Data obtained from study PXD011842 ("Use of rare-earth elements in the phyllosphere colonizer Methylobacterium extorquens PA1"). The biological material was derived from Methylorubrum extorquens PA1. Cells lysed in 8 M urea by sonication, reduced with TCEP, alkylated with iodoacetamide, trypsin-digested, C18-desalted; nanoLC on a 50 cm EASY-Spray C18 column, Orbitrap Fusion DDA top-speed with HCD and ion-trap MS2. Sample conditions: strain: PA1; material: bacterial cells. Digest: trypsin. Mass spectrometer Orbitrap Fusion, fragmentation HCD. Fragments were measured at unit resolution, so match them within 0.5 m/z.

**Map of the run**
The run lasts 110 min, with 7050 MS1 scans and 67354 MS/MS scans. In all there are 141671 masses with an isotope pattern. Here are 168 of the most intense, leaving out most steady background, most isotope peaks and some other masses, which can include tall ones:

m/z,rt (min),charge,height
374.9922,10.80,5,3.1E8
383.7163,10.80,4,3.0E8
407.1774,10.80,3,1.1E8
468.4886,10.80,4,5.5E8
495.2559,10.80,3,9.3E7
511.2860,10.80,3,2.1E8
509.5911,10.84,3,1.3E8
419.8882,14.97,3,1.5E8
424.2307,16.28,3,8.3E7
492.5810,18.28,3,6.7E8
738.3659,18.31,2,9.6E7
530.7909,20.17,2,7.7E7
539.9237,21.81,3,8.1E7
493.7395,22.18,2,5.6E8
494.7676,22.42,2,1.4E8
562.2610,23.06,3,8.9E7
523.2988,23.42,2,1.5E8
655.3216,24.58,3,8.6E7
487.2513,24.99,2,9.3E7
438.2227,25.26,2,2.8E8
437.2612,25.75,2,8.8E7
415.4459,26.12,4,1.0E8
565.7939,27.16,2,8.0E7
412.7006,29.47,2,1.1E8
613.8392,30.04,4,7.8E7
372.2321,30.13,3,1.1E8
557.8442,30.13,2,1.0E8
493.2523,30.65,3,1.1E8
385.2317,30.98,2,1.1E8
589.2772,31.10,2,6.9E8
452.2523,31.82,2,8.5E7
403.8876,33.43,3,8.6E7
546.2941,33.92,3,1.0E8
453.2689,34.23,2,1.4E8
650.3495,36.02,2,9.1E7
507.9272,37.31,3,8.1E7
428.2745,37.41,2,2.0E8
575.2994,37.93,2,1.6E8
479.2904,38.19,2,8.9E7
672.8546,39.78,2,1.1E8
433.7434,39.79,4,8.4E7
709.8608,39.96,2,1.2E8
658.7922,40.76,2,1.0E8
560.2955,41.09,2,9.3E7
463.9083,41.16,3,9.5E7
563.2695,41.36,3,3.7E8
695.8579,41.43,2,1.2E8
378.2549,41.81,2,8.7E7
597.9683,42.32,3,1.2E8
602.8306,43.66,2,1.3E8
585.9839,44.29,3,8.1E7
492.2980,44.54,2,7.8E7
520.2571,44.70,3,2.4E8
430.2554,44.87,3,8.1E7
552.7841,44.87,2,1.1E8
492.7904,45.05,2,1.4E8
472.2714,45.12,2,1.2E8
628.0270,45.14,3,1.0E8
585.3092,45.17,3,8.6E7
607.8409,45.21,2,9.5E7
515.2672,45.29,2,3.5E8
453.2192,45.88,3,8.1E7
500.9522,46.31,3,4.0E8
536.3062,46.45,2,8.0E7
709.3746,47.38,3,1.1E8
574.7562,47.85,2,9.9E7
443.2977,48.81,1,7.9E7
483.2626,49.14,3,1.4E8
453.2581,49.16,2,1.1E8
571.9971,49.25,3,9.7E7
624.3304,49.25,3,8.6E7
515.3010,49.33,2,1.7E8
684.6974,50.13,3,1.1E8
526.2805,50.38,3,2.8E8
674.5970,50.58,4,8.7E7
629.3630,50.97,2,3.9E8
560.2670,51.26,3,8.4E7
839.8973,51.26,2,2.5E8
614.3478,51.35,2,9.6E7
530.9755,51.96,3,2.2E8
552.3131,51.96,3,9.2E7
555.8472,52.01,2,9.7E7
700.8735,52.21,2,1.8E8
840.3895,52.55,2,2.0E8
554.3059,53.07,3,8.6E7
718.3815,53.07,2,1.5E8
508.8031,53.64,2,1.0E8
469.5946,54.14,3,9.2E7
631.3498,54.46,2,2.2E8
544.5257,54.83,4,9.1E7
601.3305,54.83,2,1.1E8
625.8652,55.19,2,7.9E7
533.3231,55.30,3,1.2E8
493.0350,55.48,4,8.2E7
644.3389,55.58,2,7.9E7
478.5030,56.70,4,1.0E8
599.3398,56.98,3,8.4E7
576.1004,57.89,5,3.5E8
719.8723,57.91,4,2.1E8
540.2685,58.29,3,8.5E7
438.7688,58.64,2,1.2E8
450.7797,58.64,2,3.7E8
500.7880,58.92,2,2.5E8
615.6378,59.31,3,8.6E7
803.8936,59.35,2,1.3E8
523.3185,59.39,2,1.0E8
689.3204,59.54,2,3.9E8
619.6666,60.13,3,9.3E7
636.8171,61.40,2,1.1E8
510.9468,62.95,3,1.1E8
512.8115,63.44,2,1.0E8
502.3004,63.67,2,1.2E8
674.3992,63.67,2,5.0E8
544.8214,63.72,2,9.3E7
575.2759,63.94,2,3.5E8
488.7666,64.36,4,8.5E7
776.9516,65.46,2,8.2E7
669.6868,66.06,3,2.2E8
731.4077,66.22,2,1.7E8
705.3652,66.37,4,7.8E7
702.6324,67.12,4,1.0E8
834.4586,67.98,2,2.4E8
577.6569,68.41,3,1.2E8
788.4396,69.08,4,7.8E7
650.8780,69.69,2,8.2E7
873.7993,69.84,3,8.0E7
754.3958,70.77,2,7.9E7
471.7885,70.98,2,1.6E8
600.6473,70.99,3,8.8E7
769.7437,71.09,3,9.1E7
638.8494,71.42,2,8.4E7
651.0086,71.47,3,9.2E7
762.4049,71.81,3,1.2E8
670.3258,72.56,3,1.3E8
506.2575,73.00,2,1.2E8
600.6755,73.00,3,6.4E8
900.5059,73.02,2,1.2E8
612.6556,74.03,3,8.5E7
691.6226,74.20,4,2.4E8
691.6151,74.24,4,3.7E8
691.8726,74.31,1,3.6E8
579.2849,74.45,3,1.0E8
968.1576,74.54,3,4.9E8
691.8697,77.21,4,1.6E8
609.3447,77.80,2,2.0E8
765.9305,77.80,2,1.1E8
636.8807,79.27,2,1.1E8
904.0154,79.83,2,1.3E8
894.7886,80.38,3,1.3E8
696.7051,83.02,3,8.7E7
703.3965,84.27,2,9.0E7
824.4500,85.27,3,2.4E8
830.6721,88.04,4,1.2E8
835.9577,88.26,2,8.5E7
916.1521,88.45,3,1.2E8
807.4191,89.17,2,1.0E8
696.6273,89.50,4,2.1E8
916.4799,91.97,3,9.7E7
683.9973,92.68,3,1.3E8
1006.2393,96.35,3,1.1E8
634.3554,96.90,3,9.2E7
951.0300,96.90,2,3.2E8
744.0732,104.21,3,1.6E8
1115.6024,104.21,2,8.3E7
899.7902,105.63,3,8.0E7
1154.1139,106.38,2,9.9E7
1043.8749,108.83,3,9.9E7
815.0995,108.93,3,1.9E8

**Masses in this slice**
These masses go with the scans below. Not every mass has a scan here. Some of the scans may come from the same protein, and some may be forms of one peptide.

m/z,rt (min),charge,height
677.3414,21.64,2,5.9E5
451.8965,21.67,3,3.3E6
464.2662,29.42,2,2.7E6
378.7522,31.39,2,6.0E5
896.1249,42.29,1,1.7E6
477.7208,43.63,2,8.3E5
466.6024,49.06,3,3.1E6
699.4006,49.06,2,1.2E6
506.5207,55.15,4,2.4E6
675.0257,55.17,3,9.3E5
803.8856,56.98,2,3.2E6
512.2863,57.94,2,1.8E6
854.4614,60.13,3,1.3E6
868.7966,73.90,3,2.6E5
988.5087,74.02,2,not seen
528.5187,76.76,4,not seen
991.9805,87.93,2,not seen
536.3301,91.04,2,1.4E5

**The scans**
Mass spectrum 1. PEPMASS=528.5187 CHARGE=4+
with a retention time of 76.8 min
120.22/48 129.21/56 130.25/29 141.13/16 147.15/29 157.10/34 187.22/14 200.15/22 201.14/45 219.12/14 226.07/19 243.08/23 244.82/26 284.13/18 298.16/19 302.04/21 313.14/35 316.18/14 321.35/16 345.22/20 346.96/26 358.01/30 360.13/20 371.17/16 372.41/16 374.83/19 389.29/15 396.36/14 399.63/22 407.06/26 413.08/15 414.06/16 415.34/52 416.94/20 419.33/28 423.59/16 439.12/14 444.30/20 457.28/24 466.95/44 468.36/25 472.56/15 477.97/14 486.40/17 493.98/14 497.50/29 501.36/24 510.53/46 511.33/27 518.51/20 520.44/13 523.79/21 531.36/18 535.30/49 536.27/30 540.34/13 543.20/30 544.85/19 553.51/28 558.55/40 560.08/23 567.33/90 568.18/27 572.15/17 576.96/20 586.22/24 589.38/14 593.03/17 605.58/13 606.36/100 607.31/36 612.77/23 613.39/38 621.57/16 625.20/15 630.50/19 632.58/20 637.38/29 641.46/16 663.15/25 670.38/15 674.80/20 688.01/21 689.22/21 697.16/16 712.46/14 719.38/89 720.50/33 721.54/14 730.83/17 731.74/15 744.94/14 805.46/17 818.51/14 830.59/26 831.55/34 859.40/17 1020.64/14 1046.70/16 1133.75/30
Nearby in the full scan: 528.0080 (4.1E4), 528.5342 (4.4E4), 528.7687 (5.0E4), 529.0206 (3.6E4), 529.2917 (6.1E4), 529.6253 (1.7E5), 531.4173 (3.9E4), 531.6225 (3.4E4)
Assigned peaks: {"y1": 147.15, "y4": 535.30, "y5": 606.36, "y6": 719.38, "b6(2+)": 345.22, "b7": 818.51, "b9(2+)": 523.79, "b10(2+)": 567.33, "b12(2+)": 697.16, "y1-H2O": 129.21, "b4-NH3": 444.30, "b10-H2O(2+)": 558.55, "imm(F)": 120.22, "y5 isotope": 607.31, "y6 isotope": 720.50}
Suggested sequence: KGKFDLEDLSMQLAQMEK (confidence 99%)
Protein: Signal recognition particle protein (ffh, B7KZ54, Methylorubrum extorquens)

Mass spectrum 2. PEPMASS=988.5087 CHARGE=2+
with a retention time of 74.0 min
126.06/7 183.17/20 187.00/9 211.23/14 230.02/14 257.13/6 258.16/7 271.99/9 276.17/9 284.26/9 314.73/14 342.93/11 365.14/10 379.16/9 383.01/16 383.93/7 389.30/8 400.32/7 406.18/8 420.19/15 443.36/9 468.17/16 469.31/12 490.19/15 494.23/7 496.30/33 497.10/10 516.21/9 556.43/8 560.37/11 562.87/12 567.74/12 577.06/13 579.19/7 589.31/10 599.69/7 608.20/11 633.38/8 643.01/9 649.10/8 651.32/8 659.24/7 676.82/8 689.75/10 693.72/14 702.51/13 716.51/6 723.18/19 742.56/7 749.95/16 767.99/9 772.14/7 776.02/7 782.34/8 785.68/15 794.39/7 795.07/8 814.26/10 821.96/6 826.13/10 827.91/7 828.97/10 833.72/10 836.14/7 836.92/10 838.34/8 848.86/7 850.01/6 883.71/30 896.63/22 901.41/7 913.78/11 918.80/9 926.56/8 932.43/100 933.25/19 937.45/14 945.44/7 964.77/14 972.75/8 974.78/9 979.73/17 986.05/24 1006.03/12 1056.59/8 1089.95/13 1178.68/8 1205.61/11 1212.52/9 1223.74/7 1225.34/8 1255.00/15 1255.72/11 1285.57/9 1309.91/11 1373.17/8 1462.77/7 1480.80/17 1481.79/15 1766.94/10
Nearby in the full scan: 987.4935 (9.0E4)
Assigned peaks: {"y2": 276.17, "y3": 389.30, "y5": 589.31, "y6": 702.51, "y9": 1056.59, "y13": 1480.80, "y16(2+)": 883.71, "y17(2+)": 932.43, "b2": 211.23, "b5": 496.30, "y2-H2O": 258.16, "y13-H2O": 1462.77, "a2": 183.17, "precursor-H2O(2+)": 979.73, "b5 isotope": 497.10, "y13 isotope": 1481.79}
Suggested sequence: LPPGMPEPTPEQIAEIEK (confidence 98%)
Protein: Signal recognition particle protein (ffh, B7KZ54, Methylorubrum extorquens)

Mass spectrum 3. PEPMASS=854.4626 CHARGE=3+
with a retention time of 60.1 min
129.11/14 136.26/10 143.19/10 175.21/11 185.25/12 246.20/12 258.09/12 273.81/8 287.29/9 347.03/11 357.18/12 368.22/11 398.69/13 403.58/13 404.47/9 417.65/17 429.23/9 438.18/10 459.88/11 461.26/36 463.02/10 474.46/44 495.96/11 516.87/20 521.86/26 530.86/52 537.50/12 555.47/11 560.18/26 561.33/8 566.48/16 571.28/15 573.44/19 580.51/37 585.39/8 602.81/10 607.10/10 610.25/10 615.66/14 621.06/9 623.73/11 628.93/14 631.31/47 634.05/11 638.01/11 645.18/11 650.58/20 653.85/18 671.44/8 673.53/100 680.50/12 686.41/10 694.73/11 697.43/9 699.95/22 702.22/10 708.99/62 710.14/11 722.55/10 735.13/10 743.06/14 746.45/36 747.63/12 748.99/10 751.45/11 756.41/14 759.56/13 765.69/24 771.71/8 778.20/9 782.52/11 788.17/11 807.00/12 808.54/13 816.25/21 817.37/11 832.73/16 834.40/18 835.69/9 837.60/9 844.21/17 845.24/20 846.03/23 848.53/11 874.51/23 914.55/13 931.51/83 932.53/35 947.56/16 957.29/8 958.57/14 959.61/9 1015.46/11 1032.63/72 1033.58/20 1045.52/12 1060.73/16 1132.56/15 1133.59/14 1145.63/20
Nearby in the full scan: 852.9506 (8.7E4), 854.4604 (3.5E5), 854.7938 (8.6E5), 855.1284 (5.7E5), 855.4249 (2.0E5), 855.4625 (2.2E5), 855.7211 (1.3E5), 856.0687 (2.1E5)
Assigned peaks: {"y1": 175.21, "y2": 246.20, "y4": 461.26, "y6": 631.31, "y7": 746.45, "y8": 874.51, "y9": 931.51, "y10": 1032.63, "y11": 1145.63, "y15(2+)": 751.45, "b2": 143.19, "b7(2+)": 368.22, "b8": 834.40, "b9": 947.56, "b9(2+)": 474.46, "b10": 1060.73, "b10(2+)": 530.86, "b11(2+)": 580.51, "b13(2+)": 673.53, "b14(2+)": 708.99, "b15(2+)": 765.69, "b16(2+)": 816.25, "y7 isotope": 747.63, "y9 isotope": 932.53, "y10 isotope": 1033.58}
Suggested sequence: AATKPHEVLLVADALTGQDAVNTAR (confidence 99%)
Protein: Signal recognition particle protein (ffh, B7KZ54, Methylorubrum extorquens)

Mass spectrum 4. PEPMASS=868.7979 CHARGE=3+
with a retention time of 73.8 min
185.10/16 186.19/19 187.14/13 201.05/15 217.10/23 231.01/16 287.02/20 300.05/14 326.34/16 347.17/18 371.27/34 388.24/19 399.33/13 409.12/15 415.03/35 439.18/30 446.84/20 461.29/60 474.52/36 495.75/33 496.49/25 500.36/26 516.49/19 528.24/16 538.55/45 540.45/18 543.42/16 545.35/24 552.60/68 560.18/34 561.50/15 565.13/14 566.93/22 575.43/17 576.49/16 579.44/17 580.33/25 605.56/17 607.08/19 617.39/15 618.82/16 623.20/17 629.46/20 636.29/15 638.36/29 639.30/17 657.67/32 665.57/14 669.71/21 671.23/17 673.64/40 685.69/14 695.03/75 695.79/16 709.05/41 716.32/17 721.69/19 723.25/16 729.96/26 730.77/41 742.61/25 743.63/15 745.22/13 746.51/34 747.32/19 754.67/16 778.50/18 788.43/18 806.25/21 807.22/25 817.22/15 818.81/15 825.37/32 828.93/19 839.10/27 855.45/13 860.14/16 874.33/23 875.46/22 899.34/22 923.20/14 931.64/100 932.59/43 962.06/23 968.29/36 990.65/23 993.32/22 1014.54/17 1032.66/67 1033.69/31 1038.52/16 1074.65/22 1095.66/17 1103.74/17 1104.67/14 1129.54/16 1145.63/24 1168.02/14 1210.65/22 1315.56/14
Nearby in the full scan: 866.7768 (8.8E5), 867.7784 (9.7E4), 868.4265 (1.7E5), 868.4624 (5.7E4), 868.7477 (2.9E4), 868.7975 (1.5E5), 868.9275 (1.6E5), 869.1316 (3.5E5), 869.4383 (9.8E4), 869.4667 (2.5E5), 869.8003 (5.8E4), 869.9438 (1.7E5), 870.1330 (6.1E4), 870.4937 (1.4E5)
Relative to scan 3, this peptide measures about 43.01 Da heavier. Shared peaks include scan 3's y4, y7, y8, y9, y10 and y11. Moved by the same mass, divided by the ion's charge: that scan's b2 to 186.19, b9 to 990.65, b9(2+) to 495.75, b10 to 1103.74, b10(2+) to 552.60.
Assigned peaks: {"y3": 347.17, "y4": 461.29, "y5": 560.18, "y7": 746.51, "y8": 874.33, "y9": 931.64, "y10": 1032.66, "y11": 1145.63, "y21(2+)": 1095.66, "b2": 186.19, "b7": 778.50, "b9": 990.65, "b9(2+)": 495.75, "b10": 1103.74, "b10(2+)": 552.60, "b13(2+)": 695.03, "b14(2+)": 730.77, "y7 isotope": 747.32, "y9 isotope": 932.59, "y10 isotope": 1033.69, "b10 isotope": 1104.67}
Suggested sequence: [Carbamyl]-AATKPHEVLLVADALTGQDAVNTAR (confidence 75%)
Protein: Signal recognition particle protein (ffh, B7KZ54, Methylorubrum extorquens), if the peptide is right

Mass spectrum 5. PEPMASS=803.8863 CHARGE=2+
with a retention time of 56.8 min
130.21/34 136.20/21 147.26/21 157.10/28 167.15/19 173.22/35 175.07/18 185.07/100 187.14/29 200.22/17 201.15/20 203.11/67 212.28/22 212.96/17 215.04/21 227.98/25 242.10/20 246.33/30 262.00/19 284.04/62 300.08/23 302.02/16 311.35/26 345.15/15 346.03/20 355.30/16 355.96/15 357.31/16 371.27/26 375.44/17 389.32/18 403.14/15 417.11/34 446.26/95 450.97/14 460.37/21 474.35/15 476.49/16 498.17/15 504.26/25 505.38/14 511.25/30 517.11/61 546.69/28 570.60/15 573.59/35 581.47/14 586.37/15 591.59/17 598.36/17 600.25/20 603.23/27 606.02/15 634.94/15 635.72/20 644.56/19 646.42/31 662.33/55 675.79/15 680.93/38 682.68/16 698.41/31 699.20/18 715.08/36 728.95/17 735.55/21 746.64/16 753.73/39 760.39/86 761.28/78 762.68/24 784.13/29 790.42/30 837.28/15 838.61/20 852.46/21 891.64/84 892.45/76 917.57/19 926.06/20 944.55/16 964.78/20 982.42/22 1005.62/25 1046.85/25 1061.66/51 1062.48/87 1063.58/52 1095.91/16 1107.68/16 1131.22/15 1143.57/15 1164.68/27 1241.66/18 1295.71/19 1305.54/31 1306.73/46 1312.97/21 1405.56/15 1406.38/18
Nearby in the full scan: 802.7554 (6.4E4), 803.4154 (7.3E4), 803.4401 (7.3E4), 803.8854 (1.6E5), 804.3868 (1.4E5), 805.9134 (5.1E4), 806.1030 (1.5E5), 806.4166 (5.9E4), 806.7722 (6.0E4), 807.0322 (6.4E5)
Assigned peaks: {"y1": 147.26, "y2": 246.33, "y3": 375.44, "y4": 446.26, "y5": 517.11, "y6": 646.42, "y7": 760.39, "y8": 891.64, "y10": 1061.66, "y12": 1305.54, "y14(2+)": 753.73, "b2": 203.11, "b3": 302.02, "b4": 417.11, "b6": 603.23, "y3-H2O": 357.31, "b2-H2O": 185.07, "b3-H2O": 284.04, "b7-H2O": 698.41, "b11-H2O": 1143.57, "a2": 175.07, "a4": 389.32}
Suggested sequence: TTVDEGLMNEAAEVK (confidence 99%)
Protein: Signal recognition particle protein (ffh, B7KZ54, Methylorubrum extorquens)

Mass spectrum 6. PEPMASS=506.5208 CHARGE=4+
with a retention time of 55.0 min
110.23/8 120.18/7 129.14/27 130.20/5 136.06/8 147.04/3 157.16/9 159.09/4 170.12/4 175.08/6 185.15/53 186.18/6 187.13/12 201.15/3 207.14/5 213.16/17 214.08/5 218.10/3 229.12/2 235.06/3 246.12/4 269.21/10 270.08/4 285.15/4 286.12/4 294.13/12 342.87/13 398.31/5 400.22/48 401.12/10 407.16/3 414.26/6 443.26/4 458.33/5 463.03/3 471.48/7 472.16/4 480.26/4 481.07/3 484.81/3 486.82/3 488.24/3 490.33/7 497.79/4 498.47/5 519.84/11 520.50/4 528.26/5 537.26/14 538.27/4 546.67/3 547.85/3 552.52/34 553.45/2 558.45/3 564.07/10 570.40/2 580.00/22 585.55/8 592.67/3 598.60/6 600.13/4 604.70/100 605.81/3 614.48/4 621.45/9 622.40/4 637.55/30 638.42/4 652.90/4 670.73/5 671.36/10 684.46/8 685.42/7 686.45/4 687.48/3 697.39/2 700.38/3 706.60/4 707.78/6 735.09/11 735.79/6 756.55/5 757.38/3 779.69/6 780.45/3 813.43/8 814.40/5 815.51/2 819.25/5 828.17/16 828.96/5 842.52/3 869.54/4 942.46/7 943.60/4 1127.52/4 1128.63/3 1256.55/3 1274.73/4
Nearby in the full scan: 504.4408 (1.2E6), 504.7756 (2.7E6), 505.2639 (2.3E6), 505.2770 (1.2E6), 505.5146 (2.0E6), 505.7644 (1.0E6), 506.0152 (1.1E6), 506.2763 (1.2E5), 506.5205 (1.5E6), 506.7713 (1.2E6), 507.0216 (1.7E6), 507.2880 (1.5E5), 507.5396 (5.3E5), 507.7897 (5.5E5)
Assigned peaks: {"y1": 175.08, "y3": 400.22, "y4": 537.26, "y4(2+)": 269.21, "y5": 684.46, "y5(2+)": 342.87, "y6": 813.43, "y7": 942.46, "y9(2+)": 564.07, "y10(2+)": 621.45, "y14(2+)": 828.17, "y14(3+)": 552.52, "y16(3+)": 604.70, "y17(3+)": 637.55, "b2": 213.16, "y1-H2O": 157.16, "y2-H2O": 285.15, "y2-NH3": 286.12, "a2": 185.15, "y12(2+) or b14-H2O(2+)": 735.09, "imm(F)": 120.18, "y3 isotope": 401.12, "y4 isotope": 538.27, "y6 isotope": 814.40, "y7 isotope": 943.60}
Suggested sequence: LVGVGEKVDALEEFHPQR (confidence 99%)
Protein: Signal recognition particle protein (ffh, B7KZ54, Methylorubrum extorquens)

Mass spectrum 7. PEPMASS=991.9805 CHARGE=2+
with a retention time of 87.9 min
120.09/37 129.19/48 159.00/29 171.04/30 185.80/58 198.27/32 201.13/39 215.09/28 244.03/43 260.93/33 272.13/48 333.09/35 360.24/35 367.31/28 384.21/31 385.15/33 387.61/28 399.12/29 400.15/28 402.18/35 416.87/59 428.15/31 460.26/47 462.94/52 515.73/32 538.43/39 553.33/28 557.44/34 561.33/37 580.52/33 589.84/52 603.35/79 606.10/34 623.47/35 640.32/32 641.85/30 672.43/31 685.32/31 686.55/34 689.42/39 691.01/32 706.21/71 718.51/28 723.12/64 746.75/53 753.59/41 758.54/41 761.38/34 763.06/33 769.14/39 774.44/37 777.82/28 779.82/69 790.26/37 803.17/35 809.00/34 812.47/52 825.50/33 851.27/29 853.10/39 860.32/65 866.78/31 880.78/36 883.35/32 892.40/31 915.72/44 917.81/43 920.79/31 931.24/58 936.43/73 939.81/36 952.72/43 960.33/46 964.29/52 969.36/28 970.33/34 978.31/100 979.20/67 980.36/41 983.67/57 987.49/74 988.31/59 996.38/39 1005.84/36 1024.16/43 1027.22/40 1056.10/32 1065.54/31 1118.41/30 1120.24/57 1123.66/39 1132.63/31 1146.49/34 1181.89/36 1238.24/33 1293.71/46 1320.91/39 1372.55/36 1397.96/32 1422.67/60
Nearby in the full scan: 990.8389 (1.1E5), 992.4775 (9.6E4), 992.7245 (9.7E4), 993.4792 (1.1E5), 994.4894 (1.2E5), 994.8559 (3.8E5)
Assigned peaks: {"y5": 606.10, "y8": 978.31, "y9": 1065.54, "y10(2+)": 589.84, "y11": 1293.71, "y12": 1422.67, "b3": 333.09, "b5": 561.33, "imm(F)": 120.09, "y8 isotope": 979.20}
Suggested sequence: GKFDLEDLSMQLAQMEK (confidence 90%)
Protein: Signal recognition particle protein (ffh, B7KZ54, Methylorubrum extorquens)

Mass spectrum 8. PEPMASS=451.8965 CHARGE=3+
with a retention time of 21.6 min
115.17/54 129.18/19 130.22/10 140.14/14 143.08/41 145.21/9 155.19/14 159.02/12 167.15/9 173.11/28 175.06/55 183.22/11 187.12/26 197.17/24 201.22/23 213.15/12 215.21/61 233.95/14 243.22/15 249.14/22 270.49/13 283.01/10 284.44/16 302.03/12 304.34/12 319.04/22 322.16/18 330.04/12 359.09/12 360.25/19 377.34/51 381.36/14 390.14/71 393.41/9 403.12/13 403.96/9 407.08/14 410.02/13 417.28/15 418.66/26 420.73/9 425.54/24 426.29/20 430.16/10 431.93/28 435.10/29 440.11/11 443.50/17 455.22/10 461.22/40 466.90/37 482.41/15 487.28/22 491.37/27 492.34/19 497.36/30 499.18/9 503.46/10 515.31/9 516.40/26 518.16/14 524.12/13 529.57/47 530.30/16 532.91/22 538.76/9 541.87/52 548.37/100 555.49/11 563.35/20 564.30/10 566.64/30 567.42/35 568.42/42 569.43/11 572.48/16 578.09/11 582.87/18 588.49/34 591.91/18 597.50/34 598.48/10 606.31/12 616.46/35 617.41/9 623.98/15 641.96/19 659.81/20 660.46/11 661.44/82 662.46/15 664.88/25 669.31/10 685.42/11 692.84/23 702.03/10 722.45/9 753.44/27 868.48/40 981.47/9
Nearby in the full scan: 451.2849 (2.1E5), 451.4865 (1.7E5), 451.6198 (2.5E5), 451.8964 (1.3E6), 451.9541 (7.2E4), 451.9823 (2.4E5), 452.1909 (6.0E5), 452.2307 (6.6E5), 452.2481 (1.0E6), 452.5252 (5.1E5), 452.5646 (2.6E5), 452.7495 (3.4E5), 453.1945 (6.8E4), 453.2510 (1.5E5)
Assigned peaks: {"y1": 175.06, "y4": 487.28, "y5": 616.46, "y6": 753.44, "y6(2+)": 377.34, "y7": 868.48, "y8": 981.47, "y8(2+)": 491.37, "y9(2+)": 541.87, "y10(2+)": 606.31, "y11(2+)": 641.96, "b2": 143.08, "a2": 115.17, "y5 isotope": 617.41}
Suggested sequence: AAETIDHEQALR (confidence 99%)
Protein: Signal recognition particle protein (ffh, B7KZ54, Methylorubrum extorquens)

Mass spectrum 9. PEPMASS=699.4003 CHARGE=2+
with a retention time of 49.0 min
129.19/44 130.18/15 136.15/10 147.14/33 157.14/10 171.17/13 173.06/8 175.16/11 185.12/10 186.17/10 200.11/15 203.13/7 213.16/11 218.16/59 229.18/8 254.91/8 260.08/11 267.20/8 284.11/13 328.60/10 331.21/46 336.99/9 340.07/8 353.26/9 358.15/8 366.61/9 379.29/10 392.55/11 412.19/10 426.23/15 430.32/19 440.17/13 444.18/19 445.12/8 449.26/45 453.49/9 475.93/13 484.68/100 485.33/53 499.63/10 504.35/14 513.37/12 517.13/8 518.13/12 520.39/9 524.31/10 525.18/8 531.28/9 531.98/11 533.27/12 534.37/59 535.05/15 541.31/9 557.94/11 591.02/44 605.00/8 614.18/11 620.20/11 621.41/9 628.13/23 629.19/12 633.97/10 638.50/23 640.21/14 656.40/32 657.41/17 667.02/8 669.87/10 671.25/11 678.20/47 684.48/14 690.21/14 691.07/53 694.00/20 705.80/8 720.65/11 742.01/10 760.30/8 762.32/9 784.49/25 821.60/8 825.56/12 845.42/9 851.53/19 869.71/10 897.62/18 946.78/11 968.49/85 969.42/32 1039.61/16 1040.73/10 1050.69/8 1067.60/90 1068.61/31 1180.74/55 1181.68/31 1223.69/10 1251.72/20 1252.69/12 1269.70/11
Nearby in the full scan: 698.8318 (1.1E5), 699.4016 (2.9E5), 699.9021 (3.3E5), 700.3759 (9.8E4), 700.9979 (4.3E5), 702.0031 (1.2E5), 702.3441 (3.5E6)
Assigned peaks: {"y1": 147.14, "y2": 218.16, "y3": 331.21, "y4": 430.32, "b6": 656.40, "b7": 784.49, "b8": 897.62, "b8(2+)": 449.26, "b9": 968.49, "b9(2+)": 484.68, "b10": 1067.60, "b10(2+)": 534.37, "b11": 1180.74, "b11(2+)": 591.02, "b12": 1251.72, "b4-NH3": 379.29, "a1": 129.19, "a10": 1039.61, "y12-H2O or a12": 1223.69, "b6 isotope": 657.41, "b9 isotope": 969.42, "b10 isotope": 1068.61, "b11 isotope": 1181.68, "b12 isotope": 1252.69}
Suggested sequence: RPAAMEQLAVLAK (confidence 99%)
Protein: Signal recognition particle protein (ffh, B7KZ54, Methylorubrum extorquens)

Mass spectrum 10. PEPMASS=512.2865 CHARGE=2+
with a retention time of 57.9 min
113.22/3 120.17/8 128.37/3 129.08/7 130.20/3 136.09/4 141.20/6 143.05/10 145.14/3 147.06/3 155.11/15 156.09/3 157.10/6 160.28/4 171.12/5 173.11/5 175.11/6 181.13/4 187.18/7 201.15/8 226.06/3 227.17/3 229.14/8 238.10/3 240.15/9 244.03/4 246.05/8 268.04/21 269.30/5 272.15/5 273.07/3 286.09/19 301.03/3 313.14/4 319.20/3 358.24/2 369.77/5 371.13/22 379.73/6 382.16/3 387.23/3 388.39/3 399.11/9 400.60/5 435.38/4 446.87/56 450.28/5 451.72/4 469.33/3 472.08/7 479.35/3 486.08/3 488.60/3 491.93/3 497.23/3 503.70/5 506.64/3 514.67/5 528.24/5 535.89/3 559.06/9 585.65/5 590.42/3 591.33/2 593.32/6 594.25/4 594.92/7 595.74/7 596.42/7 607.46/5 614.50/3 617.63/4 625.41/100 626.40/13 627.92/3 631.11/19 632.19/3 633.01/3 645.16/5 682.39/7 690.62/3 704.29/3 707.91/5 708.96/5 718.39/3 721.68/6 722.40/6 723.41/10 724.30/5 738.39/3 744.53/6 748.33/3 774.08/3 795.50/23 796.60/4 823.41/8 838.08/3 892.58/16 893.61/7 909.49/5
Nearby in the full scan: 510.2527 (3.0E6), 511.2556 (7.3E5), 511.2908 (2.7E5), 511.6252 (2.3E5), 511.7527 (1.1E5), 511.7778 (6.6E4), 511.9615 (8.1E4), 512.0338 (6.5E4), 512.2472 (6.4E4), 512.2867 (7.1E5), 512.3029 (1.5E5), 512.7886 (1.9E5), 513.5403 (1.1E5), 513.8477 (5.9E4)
Assigned peaks: {"y1": 147.06, "y4": 358.24, "y7": 625.41, "y9": 795.50, "y10": 892.58, "y10(2+)": 446.87, "b2": 229.14, "b3": 286.09, "b4": 399.11, "b8": 723.41, "y1-H2O": 129.08, "b3-H2O": 268.04, "a2": 201.15, "a4": 371.13, "y7 isotope": 626.40, "b8 isotope": 724.30, "y9 isotope": 796.60, "y10 isotope": 893.61}
Suggested sequence: MPGLPGLGGPK (confidence 99%)
Protein: Signal recognition particle protein (ffh, B7KZ54, Methylorubrum extorquens)

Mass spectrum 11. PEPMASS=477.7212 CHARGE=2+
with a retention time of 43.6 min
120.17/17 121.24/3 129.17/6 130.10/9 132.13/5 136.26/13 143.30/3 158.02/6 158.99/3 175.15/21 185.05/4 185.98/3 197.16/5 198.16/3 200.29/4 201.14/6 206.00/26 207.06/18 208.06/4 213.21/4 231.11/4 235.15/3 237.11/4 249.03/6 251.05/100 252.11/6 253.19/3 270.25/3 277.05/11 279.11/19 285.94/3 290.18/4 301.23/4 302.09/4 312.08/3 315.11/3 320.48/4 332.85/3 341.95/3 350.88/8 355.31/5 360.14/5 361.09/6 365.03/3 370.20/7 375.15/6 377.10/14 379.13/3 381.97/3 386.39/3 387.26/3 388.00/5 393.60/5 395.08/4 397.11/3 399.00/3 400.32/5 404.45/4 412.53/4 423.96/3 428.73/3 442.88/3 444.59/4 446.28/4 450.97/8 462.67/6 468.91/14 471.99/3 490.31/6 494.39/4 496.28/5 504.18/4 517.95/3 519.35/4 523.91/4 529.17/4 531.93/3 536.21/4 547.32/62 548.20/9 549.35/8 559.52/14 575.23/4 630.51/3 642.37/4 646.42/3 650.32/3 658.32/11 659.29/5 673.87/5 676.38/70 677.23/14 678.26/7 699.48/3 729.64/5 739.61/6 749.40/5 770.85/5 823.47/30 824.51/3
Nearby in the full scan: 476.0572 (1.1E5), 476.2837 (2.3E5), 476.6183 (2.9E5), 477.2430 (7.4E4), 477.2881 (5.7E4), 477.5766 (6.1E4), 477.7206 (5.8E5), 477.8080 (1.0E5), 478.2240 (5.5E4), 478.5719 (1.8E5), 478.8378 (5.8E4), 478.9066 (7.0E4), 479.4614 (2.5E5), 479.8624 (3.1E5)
Assigned peaks: {"y1": 175.15, "y2": 290.18, "y3": 377.10, "y4": 490.31, "y5": 547.32, "y6": 676.38, "y7": 823.47, "b2": 279.11, "y3-NH3": 360.14, "y6-H2O": 658.32, "a2": 251.05, "precursor-H2O(2+)": 468.91, "imm(F)": 120.17, "y5 isotope": 548.20, "y6 isotope": 677.23, "y7 isotope": 824.51}
Suggested sequence: MFEGLSDR (confidence 99%)
Protein: Signal recognition particle protein (ffh, B7KZ54, Methylorubrum extorquens)

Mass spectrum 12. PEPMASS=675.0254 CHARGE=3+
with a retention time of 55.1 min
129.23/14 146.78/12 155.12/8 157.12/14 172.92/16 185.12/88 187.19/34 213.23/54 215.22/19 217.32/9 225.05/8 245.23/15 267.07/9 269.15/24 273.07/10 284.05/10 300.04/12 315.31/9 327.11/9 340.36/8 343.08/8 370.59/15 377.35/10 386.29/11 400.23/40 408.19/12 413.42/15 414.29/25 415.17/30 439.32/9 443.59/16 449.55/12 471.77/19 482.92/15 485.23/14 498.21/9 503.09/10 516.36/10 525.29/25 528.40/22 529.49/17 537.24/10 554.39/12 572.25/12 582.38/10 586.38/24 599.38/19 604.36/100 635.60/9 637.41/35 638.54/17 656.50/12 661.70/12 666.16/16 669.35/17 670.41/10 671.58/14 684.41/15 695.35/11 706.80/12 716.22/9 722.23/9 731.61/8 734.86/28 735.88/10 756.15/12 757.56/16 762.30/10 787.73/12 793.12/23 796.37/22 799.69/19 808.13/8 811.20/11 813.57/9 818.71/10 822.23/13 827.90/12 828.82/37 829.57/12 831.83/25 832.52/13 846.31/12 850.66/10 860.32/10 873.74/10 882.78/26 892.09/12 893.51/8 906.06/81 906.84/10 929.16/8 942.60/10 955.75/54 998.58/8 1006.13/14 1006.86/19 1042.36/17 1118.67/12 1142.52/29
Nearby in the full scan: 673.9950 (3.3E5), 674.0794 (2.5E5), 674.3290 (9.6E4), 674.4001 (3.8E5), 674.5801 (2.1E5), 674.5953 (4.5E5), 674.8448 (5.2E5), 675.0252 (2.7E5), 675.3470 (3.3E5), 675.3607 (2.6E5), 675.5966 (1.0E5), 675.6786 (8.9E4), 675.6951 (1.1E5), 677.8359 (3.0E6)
The same neutral mass as scan 6, in a different charge state and at about the same time. Recurring here: that scan's y3, y4, y5, y6, y7, y14(2+), y16(3+) and y17(3+).
Assigned peaks: {"y3": 400.23, "y4": 537.24, "y5": 684.41, "y6": 813.57, "y7": 942.60, "y13(2+)": 799.69, "y14(2+)": 827.90, "y16(2+)": 906.06, "y16(3+)": 604.36, "y17(2+)": 955.75, "y17(3+)": 637.41, "b2": 213.23, "b9(2+)": 449.55, "y1-H2O": 157.12, "a2": 185.12, "y12(2+) or b14-H2O(2+)": 734.86}
Suggested sequence: LVGVGEKVDALEEFHPQR (confidence 99%)
Protein: Signal recognition particle protein (ffh, B7KZ54, Methylorubrum extorquens)

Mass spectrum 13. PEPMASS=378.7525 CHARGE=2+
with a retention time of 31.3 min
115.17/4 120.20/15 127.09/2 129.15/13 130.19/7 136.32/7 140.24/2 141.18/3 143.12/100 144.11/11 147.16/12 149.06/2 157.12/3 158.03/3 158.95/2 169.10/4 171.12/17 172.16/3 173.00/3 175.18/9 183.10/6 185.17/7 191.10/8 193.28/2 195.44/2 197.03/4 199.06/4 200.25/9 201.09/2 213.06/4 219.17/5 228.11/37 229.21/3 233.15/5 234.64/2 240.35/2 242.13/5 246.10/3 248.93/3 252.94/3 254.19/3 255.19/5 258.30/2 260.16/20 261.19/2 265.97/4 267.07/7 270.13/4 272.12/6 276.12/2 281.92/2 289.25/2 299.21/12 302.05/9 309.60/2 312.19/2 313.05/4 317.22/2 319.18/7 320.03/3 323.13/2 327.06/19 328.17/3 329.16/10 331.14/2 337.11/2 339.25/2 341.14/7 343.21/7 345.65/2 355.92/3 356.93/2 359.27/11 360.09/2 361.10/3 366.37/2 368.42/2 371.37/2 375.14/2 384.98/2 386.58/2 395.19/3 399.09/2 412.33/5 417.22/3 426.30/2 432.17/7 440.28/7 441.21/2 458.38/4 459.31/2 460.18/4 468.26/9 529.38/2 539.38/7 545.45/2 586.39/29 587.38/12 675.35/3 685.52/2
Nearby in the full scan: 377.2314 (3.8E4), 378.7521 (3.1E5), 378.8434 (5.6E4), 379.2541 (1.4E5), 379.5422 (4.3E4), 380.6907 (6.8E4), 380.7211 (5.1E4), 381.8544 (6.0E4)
Assigned peaks: {"y1": 147.16, "y2": 260.16, "y3": 359.27, "y4": 458.38, "y5": 529.38, "y6": 586.39, "y7": 685.52, "b2": 171.12, "b3": 228.11, "b4": 299.21, "y1-H2O": 129.15, "a2": 143.12, "a3": 200.25, "y3 isotope": 360.09, "y6 isotope": 587.38}
Suggested sequence: AVGAVVLK (confidence 99%)
Protein: Signal recognition particle protein (ffh, B7KZ54, Methylorubrum extorquens)

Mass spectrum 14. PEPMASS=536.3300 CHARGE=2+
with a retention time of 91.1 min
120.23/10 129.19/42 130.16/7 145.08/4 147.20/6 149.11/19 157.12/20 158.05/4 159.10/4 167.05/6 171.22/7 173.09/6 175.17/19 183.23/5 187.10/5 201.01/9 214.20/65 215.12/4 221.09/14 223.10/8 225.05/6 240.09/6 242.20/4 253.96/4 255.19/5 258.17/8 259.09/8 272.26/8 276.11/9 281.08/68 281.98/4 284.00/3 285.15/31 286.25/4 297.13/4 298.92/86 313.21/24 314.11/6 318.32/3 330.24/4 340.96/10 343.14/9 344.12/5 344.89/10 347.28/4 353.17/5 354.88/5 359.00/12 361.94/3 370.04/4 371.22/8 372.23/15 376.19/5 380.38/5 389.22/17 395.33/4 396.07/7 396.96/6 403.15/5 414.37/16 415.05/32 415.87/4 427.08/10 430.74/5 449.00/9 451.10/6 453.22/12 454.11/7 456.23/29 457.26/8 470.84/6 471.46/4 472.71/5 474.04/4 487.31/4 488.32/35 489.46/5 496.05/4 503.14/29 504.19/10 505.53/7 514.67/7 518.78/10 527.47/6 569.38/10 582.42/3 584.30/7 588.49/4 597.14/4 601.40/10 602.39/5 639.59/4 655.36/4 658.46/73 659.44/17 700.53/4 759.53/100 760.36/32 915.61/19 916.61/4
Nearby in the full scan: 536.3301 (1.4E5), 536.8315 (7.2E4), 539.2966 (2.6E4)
Assigned peaks: {"y1": 175.17, "y2": 276.11, "y3": 389.22, "y4": 488.32, "y5": 601.40, "y6": 658.46, "y7": 759.53, "y9": 915.61, "b1": 157.12, "b2": 214.20, "b3": 313.21, "b4": 414.37, "b6": 584.30, "y2-H2O": 258.17, "y2-NH3": 259.09, "y3-NH3": 372.23, "b5-H2O": 453.22, "a1": 129.19, "a3": 285.15, "y3-H2O or y7-H2O(2+)": 371.22, "y4 isotope": 489.46, "y5 isotope": 602.39, "y6 isotope": 659.44, "y7 isotope": 760.36, "y9 isotope": 916.61}
Suggested sequence: [Carbamyl]-LGVTGIVLTR (confidence 90%)
Protein: Signal recognition particle protein (ffh, B7KZ54, Methylorubrum extorquens)

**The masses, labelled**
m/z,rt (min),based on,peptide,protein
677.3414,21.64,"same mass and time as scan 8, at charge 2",AAETIDHEQALR,ffh
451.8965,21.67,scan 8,AAETIDHEQALR,ffh
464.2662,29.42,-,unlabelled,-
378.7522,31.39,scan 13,AVGAVVLK,ffh
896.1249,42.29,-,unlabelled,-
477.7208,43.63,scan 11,MFEGLSDR,ffh
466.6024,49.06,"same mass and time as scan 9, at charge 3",RPAAMEQLAVLAK,ffh
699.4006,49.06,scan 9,RPAAMEQLAVLAK,ffh
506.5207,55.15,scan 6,LVGVGEKVDALEEFHPQR,ffh
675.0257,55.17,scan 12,LVGVGEKVDALEEFHPQR,ffh
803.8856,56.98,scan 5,TTVDEGLMNEAAEVK,ffh
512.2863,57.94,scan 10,MPGLPGLGGPK,ffh
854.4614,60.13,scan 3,AATKPHEVLLVADALTGQDAVNTAR,ffh
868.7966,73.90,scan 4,[Carbamyl]-AATKPHEVLLVADALTGQDAVNTAR (uncertain),"ffh, if the peptide is right"
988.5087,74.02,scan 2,LPPGMPEPTPEQIAEIEK,ffh
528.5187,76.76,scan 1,KGKFDLEDLSMQLAQMEK,ffh
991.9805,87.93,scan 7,GKFDLEDLSMQLAQMEK,ffh
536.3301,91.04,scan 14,[Carbamyl]-LGVTGIVLTR,ffh

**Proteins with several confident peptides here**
- Scans 1, 2, 3, 5, 6, 7, 8, 9, 10, 11, 12, 13 and 14: 12 peptides of Signal recognition particle protein (ffh, B7KZ54, Methylorubrum extorquens). These scans cover residues 1-8, 59-66, 141-153, 195-234, 240-249, 272-289, 307-318, 325-342, 462-479 and 497-507 of its 520 residues. Scan 4 may belong here too.